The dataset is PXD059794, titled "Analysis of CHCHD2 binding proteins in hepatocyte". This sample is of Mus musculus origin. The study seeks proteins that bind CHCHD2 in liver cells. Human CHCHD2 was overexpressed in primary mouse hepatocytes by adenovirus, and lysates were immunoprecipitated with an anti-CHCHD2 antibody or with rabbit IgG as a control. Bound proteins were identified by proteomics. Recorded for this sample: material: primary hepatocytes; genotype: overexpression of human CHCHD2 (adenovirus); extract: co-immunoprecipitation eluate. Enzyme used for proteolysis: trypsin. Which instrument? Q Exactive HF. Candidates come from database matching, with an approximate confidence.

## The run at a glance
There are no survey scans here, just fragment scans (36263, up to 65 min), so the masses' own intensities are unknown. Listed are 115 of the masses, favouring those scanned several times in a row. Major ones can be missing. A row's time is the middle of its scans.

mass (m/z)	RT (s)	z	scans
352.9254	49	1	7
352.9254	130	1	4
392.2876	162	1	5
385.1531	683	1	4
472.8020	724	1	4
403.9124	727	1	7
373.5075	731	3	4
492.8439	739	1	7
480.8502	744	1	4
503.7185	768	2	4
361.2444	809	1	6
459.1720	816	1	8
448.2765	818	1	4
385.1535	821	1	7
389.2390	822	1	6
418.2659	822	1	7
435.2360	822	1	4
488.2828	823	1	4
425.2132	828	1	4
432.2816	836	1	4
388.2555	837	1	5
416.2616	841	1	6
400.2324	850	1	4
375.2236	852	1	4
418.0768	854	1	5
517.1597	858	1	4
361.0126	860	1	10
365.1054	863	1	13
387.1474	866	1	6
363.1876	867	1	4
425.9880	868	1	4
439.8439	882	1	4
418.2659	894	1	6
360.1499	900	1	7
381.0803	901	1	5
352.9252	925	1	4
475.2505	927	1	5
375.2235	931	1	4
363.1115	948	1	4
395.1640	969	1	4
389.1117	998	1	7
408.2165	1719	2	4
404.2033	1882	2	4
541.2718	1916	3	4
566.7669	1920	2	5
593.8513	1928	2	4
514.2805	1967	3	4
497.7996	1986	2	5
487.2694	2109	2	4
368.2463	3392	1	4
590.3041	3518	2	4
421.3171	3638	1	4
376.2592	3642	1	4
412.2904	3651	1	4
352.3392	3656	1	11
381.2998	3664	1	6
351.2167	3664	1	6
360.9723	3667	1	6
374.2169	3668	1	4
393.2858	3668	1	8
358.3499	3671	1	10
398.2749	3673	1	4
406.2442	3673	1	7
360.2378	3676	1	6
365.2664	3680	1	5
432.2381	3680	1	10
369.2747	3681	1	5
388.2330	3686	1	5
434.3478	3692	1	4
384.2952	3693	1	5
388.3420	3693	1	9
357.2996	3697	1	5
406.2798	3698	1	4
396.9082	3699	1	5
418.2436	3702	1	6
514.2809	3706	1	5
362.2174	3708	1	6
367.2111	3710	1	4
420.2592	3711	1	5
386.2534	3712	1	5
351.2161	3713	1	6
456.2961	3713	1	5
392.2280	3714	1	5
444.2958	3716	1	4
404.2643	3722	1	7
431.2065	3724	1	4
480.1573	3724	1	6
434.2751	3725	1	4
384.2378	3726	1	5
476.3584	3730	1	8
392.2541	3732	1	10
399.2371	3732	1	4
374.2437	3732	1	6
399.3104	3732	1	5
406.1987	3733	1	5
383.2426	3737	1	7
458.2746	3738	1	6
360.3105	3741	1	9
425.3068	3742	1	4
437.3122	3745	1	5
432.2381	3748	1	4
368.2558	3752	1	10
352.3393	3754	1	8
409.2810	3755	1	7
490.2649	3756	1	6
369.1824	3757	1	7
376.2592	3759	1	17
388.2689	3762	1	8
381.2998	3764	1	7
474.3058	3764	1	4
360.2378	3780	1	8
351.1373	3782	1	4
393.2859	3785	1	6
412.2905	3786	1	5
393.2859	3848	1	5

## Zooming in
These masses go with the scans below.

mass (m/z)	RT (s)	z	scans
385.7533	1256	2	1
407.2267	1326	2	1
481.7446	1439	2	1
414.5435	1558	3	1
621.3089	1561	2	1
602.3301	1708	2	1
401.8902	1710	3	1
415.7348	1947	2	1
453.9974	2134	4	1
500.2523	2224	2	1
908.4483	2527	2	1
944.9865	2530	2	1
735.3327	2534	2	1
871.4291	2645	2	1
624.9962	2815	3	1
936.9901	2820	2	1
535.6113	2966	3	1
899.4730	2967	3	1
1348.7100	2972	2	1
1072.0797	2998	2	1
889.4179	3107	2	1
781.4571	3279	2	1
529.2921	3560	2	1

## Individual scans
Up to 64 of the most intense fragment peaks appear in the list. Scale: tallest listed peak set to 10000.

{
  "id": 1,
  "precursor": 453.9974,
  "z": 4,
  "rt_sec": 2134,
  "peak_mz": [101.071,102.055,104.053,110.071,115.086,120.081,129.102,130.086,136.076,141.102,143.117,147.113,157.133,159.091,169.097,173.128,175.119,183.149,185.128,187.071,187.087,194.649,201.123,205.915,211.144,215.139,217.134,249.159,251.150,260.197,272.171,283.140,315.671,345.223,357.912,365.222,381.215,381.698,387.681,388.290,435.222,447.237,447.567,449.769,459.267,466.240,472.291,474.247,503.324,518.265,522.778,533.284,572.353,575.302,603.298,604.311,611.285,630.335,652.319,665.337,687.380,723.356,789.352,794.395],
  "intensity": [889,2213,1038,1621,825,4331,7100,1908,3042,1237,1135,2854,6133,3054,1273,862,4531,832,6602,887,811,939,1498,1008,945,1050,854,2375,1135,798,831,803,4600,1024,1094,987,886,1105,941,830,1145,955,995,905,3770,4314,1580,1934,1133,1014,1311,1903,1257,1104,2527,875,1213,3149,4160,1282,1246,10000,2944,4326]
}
Possible identities:
1. LPM(+15.99)NKEWPANLDLKK (90%)
Assignments:
147.113: y1
388.290: y3
194.649: y3^2
449.769: y8^2
211.144: b2
129.102: y1-H2O
130.086: y1-NH3
183.149: a2
102.055: E immonium
104.053: M immonium
159.091: W immonium
Apparently also in the isolation window: LAAWYQR (2+, m/z 454.24): y1 175.119, b2 185.128, y3 466.240, y4 652.319, y5 723.356, y6 794.395

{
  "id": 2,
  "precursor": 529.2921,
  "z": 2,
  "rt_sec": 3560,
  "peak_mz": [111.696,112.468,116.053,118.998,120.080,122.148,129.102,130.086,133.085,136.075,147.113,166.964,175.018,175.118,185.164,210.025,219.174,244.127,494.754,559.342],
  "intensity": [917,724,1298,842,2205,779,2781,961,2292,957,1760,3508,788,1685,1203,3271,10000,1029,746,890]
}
Possible identities: unassigned

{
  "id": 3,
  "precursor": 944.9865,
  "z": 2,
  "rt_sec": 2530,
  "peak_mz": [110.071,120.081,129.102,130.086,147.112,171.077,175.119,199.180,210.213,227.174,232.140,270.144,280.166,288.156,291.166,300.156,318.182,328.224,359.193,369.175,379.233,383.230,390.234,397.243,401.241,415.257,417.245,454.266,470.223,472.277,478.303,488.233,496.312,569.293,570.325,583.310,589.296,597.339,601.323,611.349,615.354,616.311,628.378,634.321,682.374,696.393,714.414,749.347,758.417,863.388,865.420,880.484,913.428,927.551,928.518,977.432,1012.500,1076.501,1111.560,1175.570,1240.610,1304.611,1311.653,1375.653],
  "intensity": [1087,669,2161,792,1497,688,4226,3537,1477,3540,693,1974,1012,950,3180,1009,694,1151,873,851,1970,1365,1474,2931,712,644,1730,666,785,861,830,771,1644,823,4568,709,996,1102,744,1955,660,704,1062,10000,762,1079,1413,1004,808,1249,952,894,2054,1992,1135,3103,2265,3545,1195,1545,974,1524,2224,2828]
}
Possible identities:
1. LITSVAEVVNNDPM(+15.99)VGSK (99%)
Assignments:
147.112: y1
291.166: y3
390.234: y4
634.321: y6
749.347: y7
863.388: y8
977.432: y9
1076.501: y10
1175.570: y11
1304.611: y12
1375.653: y13
227.174: b2
328.224: b3
415.257: b4
129.102: y1-H2O
130.086: y1-NH3
570.325: y6-CH4SO
616.311: y6-H2O
1012.500: y10-CH4SO
1240.610: y12-CH4SO
1311.653: y13-CH4SO
397.243: b4-H2O
496.312: b5-H2O
696.393: b7-H2O
199.180: a2
270.144: int TSV-H2O
288.156: int TSV
300.156: int VAE
359.193: int TSVA
401.241: int ITSV

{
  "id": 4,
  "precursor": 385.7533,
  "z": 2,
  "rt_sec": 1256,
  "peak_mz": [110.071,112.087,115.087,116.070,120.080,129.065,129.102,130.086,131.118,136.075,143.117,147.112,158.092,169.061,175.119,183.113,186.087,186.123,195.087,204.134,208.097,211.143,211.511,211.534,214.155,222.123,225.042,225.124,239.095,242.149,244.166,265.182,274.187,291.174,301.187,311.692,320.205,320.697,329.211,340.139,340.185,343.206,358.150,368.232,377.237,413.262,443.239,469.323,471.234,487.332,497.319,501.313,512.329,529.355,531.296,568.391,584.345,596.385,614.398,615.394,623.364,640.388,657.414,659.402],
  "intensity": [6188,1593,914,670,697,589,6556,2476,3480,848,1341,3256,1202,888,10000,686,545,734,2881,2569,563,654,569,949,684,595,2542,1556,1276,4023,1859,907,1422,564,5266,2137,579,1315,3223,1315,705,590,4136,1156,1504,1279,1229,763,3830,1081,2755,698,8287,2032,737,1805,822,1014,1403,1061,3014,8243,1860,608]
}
Possible identities:
1. LGAVRVR (80%)
Assignments:
175.119: y1
274.187: y2
529.355: y4
265.182: y4^2
657.414: y6
329.211: y6^2
242.149: b3
497.319: b5
596.385: b6
158.092: y1-NH3
413.262: y3-NH3
512.329: y4-NH3
640.388: y6-NH3
320.697: y6-NH3^2
143.117: a2
214.155: a3
469.323: a5
568.391: a6
377.237: precursor-NH3^2
112.087: R-NH3 immonium

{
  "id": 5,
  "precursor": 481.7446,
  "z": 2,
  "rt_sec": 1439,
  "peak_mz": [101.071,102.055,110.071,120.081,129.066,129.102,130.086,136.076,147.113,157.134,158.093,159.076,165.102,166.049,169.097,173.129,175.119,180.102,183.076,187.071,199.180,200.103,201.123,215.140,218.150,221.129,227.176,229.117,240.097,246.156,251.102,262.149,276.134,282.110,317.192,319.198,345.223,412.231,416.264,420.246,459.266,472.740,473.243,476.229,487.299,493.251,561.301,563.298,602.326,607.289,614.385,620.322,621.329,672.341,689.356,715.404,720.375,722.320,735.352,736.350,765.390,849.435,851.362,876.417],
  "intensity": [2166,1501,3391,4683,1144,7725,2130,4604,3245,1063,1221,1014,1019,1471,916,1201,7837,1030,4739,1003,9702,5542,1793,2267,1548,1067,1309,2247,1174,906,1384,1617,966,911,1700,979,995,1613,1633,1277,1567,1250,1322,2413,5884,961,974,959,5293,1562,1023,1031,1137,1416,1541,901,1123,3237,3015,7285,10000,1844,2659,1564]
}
Possible identities:
1. QNNFNAVR (90%)
Assignments:
175.119: y1
345.223: y3
459.266: y4
720.375: y6
158.093: y1-NH3
101.071: a1
472.740: precursor-H2O^2
120.081: F immonium
473.243: precursor-H2O^2 M+1

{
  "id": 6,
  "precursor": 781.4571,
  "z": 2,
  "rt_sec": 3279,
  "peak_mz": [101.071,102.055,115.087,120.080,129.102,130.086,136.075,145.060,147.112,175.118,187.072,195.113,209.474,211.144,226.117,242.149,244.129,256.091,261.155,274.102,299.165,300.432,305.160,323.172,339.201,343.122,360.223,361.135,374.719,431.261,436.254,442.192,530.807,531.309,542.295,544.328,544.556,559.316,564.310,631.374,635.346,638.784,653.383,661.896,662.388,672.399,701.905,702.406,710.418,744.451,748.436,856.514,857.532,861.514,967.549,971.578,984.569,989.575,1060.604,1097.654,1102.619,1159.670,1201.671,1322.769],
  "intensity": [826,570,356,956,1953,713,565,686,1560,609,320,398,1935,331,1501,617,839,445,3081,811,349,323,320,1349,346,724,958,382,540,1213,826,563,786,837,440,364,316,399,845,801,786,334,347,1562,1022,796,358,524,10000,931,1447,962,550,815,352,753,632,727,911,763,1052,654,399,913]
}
Possible identities:
1. AAPPQLQALLQAVNK (99%)
Assignments:
147.112: y1
261.155: y2
360.223: y3
431.261: y4
559.316: y5
672.399: y6
856.514: y8
984.569: y9
1097.654: y10
1322.769: y12
661.896: y12^2
710.418: y13^2
129.102: y1-H2O
130.086: y1-NH3
244.129: y2-NH3
542.295: y5-NH3
967.549: y9-NH3
653.383: y12-NH3^2
701.905: y13-NH3^2
115.087: a2
195.113: int PP
226.117: int PQ
242.149: int QL
323.172: int PPQ
339.201: int PQL
436.254: int PPQL
564.310: int PPQLQ
635.346: int PPQLQA
101.071: Q immonium
702.406: y13-NH3^2 M+1

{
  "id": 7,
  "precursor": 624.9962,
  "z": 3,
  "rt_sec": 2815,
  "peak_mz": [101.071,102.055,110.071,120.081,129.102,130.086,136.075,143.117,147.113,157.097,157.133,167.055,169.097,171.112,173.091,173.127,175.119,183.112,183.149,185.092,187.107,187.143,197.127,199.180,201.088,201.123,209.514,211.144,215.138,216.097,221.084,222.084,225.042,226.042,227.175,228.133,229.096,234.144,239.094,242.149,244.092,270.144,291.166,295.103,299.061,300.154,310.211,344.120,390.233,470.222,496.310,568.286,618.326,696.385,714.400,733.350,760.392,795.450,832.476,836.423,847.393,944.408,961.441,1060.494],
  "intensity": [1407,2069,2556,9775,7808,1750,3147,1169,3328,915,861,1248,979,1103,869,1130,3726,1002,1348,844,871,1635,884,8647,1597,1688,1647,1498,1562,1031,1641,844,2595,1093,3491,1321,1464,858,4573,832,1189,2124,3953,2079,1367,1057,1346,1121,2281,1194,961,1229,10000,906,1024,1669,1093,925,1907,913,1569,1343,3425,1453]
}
Relative to scan 3, this peptide measures about 15.99 Da lighter. Shared peaks include scan 3's b2, y1, y3 and y4. Moved by the same mass: scan 3's y6 to 618.326, y7 to 733.350, y8 to 847.393, y9 to 961.441, y10 to 1060.494.
Possible identities:
1. LITSVAEVVNNDPMVGSK (99%)
Assignments:
147.113: y1
234.144: y2
291.166: y3
390.233: y4
618.326: y6
733.350: y7
847.393: y8
961.441: y9
1060.494: y10
227.175: b2
714.400: b7
129.102: y1-H2O
130.086: y1-NH3
187.107: y4-NH3^2
944.408: y9-NH3
310.211: b3-H2O
496.310: b5-H2O
696.385: b7-H2O
795.450: b8-H2O
199.180: a2
300.154: int VAE
344.120: int NND
102.055: E immonium

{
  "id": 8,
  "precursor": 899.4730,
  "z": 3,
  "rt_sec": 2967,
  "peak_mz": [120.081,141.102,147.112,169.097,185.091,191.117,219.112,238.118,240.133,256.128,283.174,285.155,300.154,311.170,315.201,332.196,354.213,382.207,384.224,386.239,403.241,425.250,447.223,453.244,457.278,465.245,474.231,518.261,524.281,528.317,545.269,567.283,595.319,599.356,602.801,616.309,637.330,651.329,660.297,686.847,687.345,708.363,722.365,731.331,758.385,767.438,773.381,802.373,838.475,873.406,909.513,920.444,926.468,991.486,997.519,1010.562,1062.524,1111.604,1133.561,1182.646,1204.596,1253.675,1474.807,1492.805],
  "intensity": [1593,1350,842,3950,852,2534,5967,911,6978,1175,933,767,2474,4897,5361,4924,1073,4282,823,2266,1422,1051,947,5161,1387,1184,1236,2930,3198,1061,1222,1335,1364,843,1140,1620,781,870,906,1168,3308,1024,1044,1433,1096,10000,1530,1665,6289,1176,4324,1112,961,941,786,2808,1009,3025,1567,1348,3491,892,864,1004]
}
Possible identities:
1. AFLADPSAFAAAAPAAAATTAAPAAAAAPAK (99%)
Assignments:
147.112: y1
315.201: y3
386.239: y4
457.278: y5
528.317: y6
599.356: y7
767.438: y9
384.224: y9^2
838.475: y10
909.513: y11
1010.562: y12
1111.604: y13
1182.646: y14
1253.675: y15
1492.805: y18
219.112: b2
332.196: b3
518.261: b5
773.381: b8
920.444: b9
991.486: b10
1062.524: b11
1133.561: b12
1204.596: b13
1474.807: y18-H2O
191.117: a2
141.102: int AP-CO
169.097: int AP
185.091: int PS
238.118: int PSA-H2O
240.133: int AAP
256.128: int PSA
285.155: int AAAA
300.154: int LAD
311.170: int AAAP
382.207: int PAAAA
447.223: int FLAD
453.244: int PAAAAA
474.231: int PSAFA
545.269: int PSAFAA
120.081: F immonium

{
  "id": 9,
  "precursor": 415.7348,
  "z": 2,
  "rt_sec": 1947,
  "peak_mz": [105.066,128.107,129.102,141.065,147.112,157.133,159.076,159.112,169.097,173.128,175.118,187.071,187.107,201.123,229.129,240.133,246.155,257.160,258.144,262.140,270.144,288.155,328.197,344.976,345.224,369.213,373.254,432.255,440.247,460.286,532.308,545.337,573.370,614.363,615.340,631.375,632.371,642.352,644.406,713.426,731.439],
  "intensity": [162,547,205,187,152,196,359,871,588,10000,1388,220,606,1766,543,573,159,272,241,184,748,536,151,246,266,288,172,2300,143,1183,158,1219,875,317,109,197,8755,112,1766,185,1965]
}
Possible identities:
1. GEVGLLDK (50%)
Assignments:
147.112: y1
262.140: y2
545.337: y5
644.406: y6
187.071: b2
129.102: y1-H2O
159.076: a2
258.144: a3

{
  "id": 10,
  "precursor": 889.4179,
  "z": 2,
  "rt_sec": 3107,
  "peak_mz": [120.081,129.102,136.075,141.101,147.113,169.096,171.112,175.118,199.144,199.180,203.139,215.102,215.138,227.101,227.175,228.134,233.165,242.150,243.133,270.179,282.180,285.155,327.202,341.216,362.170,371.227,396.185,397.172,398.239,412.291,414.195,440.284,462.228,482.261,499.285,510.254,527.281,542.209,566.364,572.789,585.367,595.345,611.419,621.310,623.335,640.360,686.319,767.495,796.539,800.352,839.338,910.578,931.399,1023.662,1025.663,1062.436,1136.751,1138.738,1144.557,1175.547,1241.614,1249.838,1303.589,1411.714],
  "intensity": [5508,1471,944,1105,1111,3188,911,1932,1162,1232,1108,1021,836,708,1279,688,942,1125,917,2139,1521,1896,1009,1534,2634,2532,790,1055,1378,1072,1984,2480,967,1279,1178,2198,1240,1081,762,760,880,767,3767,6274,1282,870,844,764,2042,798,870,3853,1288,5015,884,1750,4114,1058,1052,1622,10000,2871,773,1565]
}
Possible identities:
1. VDFLQLMMNSHNNSK (85%)
2. VDFLQLMM(+15.99)NAHNNSK (10%)
The evidence is split between these peptides.
Assignments under the best match:
147.113: y1
462.228: y4
686.319: y6
800.352: y7
931.399: y8
1062.436: y9
1303.589: y11
215.102: b2
362.170: b3
129.102: y1-H2O
120.081: F immonium

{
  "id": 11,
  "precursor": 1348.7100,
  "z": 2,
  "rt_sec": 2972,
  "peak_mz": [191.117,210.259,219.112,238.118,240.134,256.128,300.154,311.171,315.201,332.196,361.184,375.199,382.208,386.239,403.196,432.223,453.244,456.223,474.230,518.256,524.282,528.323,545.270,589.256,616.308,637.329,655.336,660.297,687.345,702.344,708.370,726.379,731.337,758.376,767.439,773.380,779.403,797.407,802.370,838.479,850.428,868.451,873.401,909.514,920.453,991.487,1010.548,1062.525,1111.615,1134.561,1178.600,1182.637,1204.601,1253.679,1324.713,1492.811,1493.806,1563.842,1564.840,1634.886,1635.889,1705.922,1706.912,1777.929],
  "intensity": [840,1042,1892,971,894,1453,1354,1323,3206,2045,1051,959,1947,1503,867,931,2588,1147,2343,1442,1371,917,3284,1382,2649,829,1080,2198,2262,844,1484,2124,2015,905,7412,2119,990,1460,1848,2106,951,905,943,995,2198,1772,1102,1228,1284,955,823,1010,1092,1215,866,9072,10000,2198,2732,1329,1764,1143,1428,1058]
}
Same neutral mass as scan 8, at another charge and at about the same time. Recurring here: that scan's y9, y10, y11, y12, y13, y14, y15 and y18.
Possible identities:
1. AFLADPSAFAAAAPAAAATTAAPAAAAAPAK (99%)
Assignments:
315.201: y3
386.239: y4
767.439: y9
838.479: y10
909.514: y11
1010.548: y12
1111.615: y13
1182.637: y14
1253.679: y15
1324.713: y16
1492.811: y18
1563.842: y19
1634.886: y20
1705.922: y21
219.112: b2
332.196: b3
518.256: b5
702.344: b7
773.380: b8
920.453: b9
991.487: b10
1062.525: b11
1204.601: b13
191.117: a2
238.118: int PSA-H2O
240.134: int AAP
256.128: int PSA
300.154: int LAD
311.171: int AAAP
361.184: int AFAA
382.208: int PAAAA
403.196: int PSAF
453.244: int PAAAAA
474.230: int PSAFA
545.270: int PSAFAA
1493.806: y18 M+1
1564.840: y19 M+1
1635.889: y20 M+1
1706.912: y21 M+1

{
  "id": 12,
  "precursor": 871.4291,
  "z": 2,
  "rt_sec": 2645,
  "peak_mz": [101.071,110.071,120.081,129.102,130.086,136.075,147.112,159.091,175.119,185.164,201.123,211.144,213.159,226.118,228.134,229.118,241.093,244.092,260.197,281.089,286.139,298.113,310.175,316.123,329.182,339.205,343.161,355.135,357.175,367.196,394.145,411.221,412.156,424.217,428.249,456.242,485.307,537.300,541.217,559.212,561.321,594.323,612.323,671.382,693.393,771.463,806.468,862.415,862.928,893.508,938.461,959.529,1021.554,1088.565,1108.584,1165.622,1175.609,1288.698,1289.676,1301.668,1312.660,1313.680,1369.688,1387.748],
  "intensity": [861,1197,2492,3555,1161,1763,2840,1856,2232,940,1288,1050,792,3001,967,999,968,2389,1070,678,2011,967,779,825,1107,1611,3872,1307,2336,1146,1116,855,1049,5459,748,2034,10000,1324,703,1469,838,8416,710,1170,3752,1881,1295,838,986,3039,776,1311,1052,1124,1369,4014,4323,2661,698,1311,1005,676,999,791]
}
Possible identities:
1. GGSGGGGFGSQSLVGLGGYK (99%)
Assignments:
147.112: y1
310.175: y2
367.196: y3
424.217: y4
537.300: y5
594.323: y6
693.393: y7
806.468: y8
893.508: y9
1021.554: y10
1108.584: y11
1165.622: y12
1369.688: y14
316.123: b5
129.102: y1-H2O
130.086: y1-NH3
241.093: b4-H2O
298.113: b5-H2O
355.135: b6-H2O
412.156: b7-H2O
862.415: precursor-H2O^2
185.164: int LV-CO
201.123: int SL
213.159: int LV
228.134: int GLG
329.182: int QSL
428.249: int QSLV
101.071: Q immonium
120.081: F immonium
136.075: Y immonium

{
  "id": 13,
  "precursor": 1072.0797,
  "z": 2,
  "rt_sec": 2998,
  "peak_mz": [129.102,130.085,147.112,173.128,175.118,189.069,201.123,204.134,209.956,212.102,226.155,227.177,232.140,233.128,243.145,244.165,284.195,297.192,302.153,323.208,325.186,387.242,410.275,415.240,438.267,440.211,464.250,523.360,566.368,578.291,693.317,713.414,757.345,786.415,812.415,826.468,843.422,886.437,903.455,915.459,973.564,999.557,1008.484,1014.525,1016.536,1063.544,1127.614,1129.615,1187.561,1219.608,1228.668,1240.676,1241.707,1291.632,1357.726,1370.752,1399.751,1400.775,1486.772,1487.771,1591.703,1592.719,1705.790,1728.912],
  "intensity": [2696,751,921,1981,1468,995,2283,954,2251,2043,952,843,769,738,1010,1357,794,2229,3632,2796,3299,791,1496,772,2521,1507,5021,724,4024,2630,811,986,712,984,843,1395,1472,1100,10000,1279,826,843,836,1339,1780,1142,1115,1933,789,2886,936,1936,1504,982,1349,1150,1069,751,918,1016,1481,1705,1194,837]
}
Possible identities:
1. MGLINKEEVLLPLDNPYGK (99%)
Assignments:
147.112: y1
204.134: y2
464.250: y4
578.291: y5
693.317: y6
903.455: y8
1016.536: y9
1129.615: y10
1357.726: y12
1486.772: y13
1728.912: y15
189.069: b2
302.153: b3
415.240: b4
786.415: b7
915.459: b8
1014.525: b9
1127.614: b10
129.102: y1-H2O
130.085: y1-NH3
886.437: y8-NH3
387.242: a4
212.102: int NP
243.145: int NK
284.195: int GLI
440.211: int PLDN
1487.771: y13 M+1

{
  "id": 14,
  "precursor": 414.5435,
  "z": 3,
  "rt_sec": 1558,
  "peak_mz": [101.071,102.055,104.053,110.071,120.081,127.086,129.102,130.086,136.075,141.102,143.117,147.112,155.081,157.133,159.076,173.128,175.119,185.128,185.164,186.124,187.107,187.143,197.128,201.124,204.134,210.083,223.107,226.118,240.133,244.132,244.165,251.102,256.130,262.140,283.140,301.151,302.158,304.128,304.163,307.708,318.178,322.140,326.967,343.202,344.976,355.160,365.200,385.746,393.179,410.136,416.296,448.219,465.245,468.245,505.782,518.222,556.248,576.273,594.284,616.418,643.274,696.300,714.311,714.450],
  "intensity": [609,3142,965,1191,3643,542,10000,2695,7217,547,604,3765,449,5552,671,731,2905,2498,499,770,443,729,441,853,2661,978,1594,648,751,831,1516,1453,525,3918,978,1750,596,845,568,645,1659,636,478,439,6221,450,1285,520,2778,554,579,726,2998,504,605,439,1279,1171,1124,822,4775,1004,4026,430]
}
Possible identities:
1. IKENYEFNGK (99%)
Assignments:
147.112: y1
204.134: y2
318.178: y3
465.245: y4
594.284: y5
129.102: y1-H2O
130.086: y1-NH3
186.124: y2-H2O
187.107: y2-NH3
301.151: y3-NH3
448.219: y4-NH3
576.273: y5-H2O
468.245: b4-NH3
102.055: E immonium
120.081: F immonium
136.075: Y immonium

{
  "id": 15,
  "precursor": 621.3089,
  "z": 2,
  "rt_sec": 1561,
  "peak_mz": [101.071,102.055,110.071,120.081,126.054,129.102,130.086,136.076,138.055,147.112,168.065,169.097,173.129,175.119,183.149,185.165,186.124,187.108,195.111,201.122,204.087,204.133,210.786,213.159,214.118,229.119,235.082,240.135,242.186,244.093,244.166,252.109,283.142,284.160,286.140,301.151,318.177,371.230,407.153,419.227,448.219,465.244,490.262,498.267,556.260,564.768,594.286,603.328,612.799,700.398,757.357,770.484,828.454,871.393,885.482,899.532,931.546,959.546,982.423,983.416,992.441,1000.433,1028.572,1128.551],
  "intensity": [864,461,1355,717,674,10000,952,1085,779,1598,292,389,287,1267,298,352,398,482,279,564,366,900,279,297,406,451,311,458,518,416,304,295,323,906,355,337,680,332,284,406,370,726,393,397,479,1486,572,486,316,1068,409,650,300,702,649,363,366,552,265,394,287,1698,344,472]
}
Same neutral mass as scan 14, at another charge and at about the same time. The peaks in common include scan 14's y1, y2, y3, y4 and y5.
Possible identities:
1. IKENYEFNGK (99%)
Assignments:
147.112: y1
204.133: y2
318.177: y3
465.244: y4
594.286: y5
757.357: y6
871.393: y7
1000.433: y8
564.768: y9^2
242.186: b2
371.230: b3
129.102: y1-H2O
130.086: y1-NH3
186.124: y2-H2O
187.108: y2-NH3
301.151: y3-NH3
448.219: y4-NH3
982.423: y8-H2O
983.416: y8-NH3
556.260: y9-NH3^2
612.799: precursor-NH3^2
407.153: int ENY
102.055: E immonium
120.081: F immonium
136.076: Y immonium
Apparently also in the isolation window: LDQGGAPLAGTNK (2+, m/z 621.33): b2 229.119, y4 419.227, y5 490.262, y7 700.398, y9 828.454, y10 885.482

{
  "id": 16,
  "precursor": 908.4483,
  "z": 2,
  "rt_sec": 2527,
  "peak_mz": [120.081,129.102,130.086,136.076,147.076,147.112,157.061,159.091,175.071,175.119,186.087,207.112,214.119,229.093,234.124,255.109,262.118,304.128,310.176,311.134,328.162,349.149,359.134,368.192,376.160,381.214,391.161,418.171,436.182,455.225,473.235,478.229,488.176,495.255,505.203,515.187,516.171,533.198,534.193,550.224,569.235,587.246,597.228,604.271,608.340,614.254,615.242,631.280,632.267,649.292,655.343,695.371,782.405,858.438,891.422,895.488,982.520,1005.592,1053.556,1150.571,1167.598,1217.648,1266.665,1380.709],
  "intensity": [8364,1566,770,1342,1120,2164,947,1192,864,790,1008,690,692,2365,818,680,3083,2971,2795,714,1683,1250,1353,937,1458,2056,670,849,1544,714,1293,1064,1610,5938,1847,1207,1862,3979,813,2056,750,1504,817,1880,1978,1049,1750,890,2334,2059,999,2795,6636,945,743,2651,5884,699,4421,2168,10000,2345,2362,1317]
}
Possible identities: unknown

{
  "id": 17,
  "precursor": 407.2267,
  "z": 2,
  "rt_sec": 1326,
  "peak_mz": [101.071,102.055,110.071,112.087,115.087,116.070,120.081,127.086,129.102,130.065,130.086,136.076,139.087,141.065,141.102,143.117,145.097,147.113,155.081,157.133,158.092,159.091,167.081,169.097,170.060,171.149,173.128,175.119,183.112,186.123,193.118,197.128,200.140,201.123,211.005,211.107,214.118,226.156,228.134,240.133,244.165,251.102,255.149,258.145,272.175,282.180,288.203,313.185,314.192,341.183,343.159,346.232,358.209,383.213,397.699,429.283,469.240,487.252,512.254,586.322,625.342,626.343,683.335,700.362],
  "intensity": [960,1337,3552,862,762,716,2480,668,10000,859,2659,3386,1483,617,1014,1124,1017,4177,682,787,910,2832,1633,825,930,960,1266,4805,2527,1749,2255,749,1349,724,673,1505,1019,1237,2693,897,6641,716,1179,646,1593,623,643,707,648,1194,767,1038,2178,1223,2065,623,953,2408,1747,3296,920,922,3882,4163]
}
Possible identities:
1. LNVENPK (99%)
Assignments:
147.113: y1
244.165: y2
358.209: y3
487.252: y4
586.322: y5
700.362: y6
228.134: b2
129.102: y1-H2O
130.086: y1-NH3
226.156: y2-H2O
341.183: y3-NH3
469.240: y4-H2O
683.335: y6-NH3
211.107: b2-NH3
200.140: a2
343.159: int NVE
102.055: E immonium

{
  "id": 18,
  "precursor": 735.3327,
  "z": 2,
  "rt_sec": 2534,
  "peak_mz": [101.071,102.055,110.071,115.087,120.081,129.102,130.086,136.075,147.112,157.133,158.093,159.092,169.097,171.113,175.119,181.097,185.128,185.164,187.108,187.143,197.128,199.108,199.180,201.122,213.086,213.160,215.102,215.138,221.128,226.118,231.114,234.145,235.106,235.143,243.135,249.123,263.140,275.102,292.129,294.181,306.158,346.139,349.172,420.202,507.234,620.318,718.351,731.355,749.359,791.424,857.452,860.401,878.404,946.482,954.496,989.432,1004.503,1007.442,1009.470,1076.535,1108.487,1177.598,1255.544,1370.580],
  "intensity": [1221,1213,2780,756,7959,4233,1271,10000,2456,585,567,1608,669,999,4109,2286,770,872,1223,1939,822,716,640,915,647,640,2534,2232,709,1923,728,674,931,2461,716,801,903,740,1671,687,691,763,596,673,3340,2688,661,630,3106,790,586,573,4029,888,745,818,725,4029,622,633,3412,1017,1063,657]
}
Possible identities:
1. VDFTEEEISNMR (99%)
Assignments:
175.119: y1
306.158: y2
420.202: y3
507.234: y4
620.318: y5
749.359: y6
878.404: y7
1007.442: y8
1108.487: y9
1255.544: y10
1370.580: y11
215.102: b2
158.093: y1-NH3
731.355: y6-H2O
860.401: y7-H2O
989.432: y8-H2O
187.108: a2
201.122: int IS
215.138: int EI-CO
221.128: int FT-CO
231.114: int FT-H2O
243.135: int EI
249.123: int FT
102.055: E immonium
120.081: F immonium

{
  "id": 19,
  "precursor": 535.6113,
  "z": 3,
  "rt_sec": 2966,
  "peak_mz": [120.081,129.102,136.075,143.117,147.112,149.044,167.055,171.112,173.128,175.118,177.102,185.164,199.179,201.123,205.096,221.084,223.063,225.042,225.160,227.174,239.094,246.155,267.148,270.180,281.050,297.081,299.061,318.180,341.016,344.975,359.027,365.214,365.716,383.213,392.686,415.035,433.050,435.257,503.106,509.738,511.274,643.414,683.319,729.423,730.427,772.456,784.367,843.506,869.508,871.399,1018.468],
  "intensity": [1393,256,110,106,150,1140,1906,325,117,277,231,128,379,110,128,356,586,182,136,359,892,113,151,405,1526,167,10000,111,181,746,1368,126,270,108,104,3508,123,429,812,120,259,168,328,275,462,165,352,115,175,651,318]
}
Possible identities:
1. LGVLGFFSTGDQHAR (90%)
Assignments:
175.118: y1
246.155: y2
383.213: y3
511.274: y4
683.319: y6
784.367: y7
392.686: y7^2
871.399: y8
1018.468: y9
509.738: y9^2
171.112: b2
270.180: b3
143.117: a2
120.081: F immonium

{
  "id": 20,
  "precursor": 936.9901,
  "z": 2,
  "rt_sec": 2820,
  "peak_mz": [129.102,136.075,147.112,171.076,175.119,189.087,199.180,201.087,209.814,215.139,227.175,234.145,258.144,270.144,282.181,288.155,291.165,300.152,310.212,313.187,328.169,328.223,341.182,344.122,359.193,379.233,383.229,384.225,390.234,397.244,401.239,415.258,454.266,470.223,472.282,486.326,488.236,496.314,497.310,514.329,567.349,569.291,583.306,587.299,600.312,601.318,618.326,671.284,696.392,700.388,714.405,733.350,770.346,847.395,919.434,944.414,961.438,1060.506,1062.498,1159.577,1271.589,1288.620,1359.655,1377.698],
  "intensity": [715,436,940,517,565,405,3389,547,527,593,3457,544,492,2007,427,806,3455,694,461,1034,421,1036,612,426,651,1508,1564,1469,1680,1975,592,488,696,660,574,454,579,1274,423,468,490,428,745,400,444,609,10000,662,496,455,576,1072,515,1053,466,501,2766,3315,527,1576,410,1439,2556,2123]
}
The same neutral mass as scan 7, at another charge and at about the same time. Shared peaks include that scan's y2, y3, y4, y6, y7, y8, y9 and y10.
Possible identities:
1. LITSVAEVVNNDPMVGSK (99%)
Assignments:
147.112: y1
234.145: y2
291.165: y3
390.234: y4
618.326: y6
733.350: y7
847.395: y8
961.438: y9
1060.506: y10
1159.577: y11
1288.620: y12
1359.655: y13
227.175: b2
328.223: b3
415.258: b4
714.405: b7
129.102: y1-H2O
600.312: y6-H2O
944.414: y9-NH3
1271.589: y12-NH3
310.212: b3-H2O
397.244: b4-H2O
496.314: b5-H2O
567.349: b6-H2O
696.392: b7-H2O
199.180: a2
171.076: int TS-H2O
189.087: int TS
201.087: int AE
215.139: int IT
258.144: int SVA
270.144: int TSV-H2O
288.155: int TSV
300.152: int VAE
313.187: int VVN
328.169: int PMV
344.122: int NND
359.193: int TSVA
401.239: int ITSV

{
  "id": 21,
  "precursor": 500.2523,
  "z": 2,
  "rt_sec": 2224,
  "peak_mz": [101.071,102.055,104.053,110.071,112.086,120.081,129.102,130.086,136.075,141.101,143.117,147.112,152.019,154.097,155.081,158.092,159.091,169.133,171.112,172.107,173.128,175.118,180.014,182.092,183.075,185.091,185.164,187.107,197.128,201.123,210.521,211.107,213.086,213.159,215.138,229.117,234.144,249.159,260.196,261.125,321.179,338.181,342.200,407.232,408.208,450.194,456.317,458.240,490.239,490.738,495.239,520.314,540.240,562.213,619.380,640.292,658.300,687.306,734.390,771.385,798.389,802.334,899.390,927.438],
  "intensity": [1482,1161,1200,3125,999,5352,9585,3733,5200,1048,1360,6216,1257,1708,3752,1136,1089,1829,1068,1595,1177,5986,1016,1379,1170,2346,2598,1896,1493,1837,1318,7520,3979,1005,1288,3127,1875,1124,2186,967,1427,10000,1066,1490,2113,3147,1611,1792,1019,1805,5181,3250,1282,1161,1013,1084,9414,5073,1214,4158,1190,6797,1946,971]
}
Possible identities:
1. (+42.01)-SVLYSSSSK (99%)
Assignments:
147.112: y1
234.144: y2
321.179: y3
408.208: y4
495.239: y5
658.300: y6
771.385: y7
229.117: b2
342.200: b3
129.102: y1-H2O
130.086: y1-NH3
640.292: y6-H2O
211.107: b2-H2O
102.055: a1
201.123: a2
136.075: Y immonium
Apparently also in the isolation window: VPDFSDYR (2+, m/z 499.73): y1 175.118, b2 197.128, y2 338.181, y4 540.240, y5 687.306, y6 802.334, y7 899.390

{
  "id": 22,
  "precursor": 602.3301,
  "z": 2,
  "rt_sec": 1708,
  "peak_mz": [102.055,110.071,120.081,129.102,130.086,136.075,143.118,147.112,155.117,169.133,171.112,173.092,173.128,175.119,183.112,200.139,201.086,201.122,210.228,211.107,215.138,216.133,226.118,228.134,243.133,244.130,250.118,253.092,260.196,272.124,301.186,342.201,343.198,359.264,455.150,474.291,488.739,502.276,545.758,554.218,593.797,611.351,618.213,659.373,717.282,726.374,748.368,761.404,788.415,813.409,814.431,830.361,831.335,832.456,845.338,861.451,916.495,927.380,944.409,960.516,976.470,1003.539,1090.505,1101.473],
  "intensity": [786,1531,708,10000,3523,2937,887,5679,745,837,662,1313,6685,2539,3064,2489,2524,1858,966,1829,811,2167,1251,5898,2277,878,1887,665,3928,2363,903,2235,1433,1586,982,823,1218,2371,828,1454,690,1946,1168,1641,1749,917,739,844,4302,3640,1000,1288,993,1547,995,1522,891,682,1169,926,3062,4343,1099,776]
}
Possible identities:
1. SISKEEILER (85%)
Assignments:
175.119: y1
659.373: y5
788.415: y6
916.495: y7
1003.539: y8
502.276: y8^2
201.122: b2
183.112: b2-H2O
173.128: a2
102.055: E immonium

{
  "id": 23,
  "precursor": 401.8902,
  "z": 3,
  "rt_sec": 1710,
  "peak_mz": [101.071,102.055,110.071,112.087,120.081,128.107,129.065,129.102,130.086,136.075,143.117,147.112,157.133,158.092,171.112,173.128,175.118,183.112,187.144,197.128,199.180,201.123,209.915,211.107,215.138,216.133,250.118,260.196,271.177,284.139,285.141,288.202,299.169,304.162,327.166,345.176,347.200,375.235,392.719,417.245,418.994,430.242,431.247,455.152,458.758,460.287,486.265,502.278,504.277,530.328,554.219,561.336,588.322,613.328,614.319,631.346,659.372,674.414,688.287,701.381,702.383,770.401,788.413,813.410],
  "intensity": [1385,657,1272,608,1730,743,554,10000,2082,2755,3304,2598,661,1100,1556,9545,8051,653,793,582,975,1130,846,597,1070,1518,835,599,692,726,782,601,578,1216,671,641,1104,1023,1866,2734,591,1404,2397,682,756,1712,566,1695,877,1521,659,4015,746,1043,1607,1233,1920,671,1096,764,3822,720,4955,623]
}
Same neutral mass as scan 22, in a different charge state and at about the same time. Recurring here: scan 22's b2, y1, y5, y6 and y8^2.
Possible identities:
1. SISKEEILER (99%)
Assignments:
175.118: y1
304.162: y2
417.245: y3
530.328: y4
659.372: y5
788.413: y6
458.758: y7^2
502.278: y8^2
201.123: b2
158.092: y1-NH3
183.112: b2-H2O
173.128: a2
327.166: int SKE-H2O
345.176: int SKE
102.055: E immonium
112.087: R-NH3 immonium

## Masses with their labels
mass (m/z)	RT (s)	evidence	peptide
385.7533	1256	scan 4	LGAVRVR (uncertain)
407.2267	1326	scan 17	LNVENPK
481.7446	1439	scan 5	QNNFNAVR
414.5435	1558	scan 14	IKENYEFNGK
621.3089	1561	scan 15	IKENYEFNGK
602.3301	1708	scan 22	SISKEEILER
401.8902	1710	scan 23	SISKEEILER
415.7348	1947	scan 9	GEVGLLDK (uncertain)
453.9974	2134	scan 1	LPM(+15.99)NKEWPANLDLKK
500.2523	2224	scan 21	(+42.01)-SVLYSSSSK
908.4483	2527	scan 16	unknown
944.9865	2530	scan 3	LITSVAEVVNNDPM(+15.99)VGSK
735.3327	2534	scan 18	VDFTEEEISNMR
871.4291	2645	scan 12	GGSGGGGFGSQSLVGLGGYK
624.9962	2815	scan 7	LITSVAEVVNNDPMVGSK
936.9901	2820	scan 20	LITSVAEVVNNDPMVGSK
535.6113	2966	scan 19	LGVLGFFSTGDQHAR
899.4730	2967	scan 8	AFLADPSAFAAAAPAAAATTAAPAAAAAPAK
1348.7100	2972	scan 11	AFLADPSAFAAAAPAAAATTAAPAAAAAPAK
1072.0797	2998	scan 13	MGLINKEEVLLPLDNPYGK
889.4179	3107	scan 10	VDFLQLMMNSHNNSK
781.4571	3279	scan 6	AAPPQLQALLQAVNK
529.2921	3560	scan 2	unknown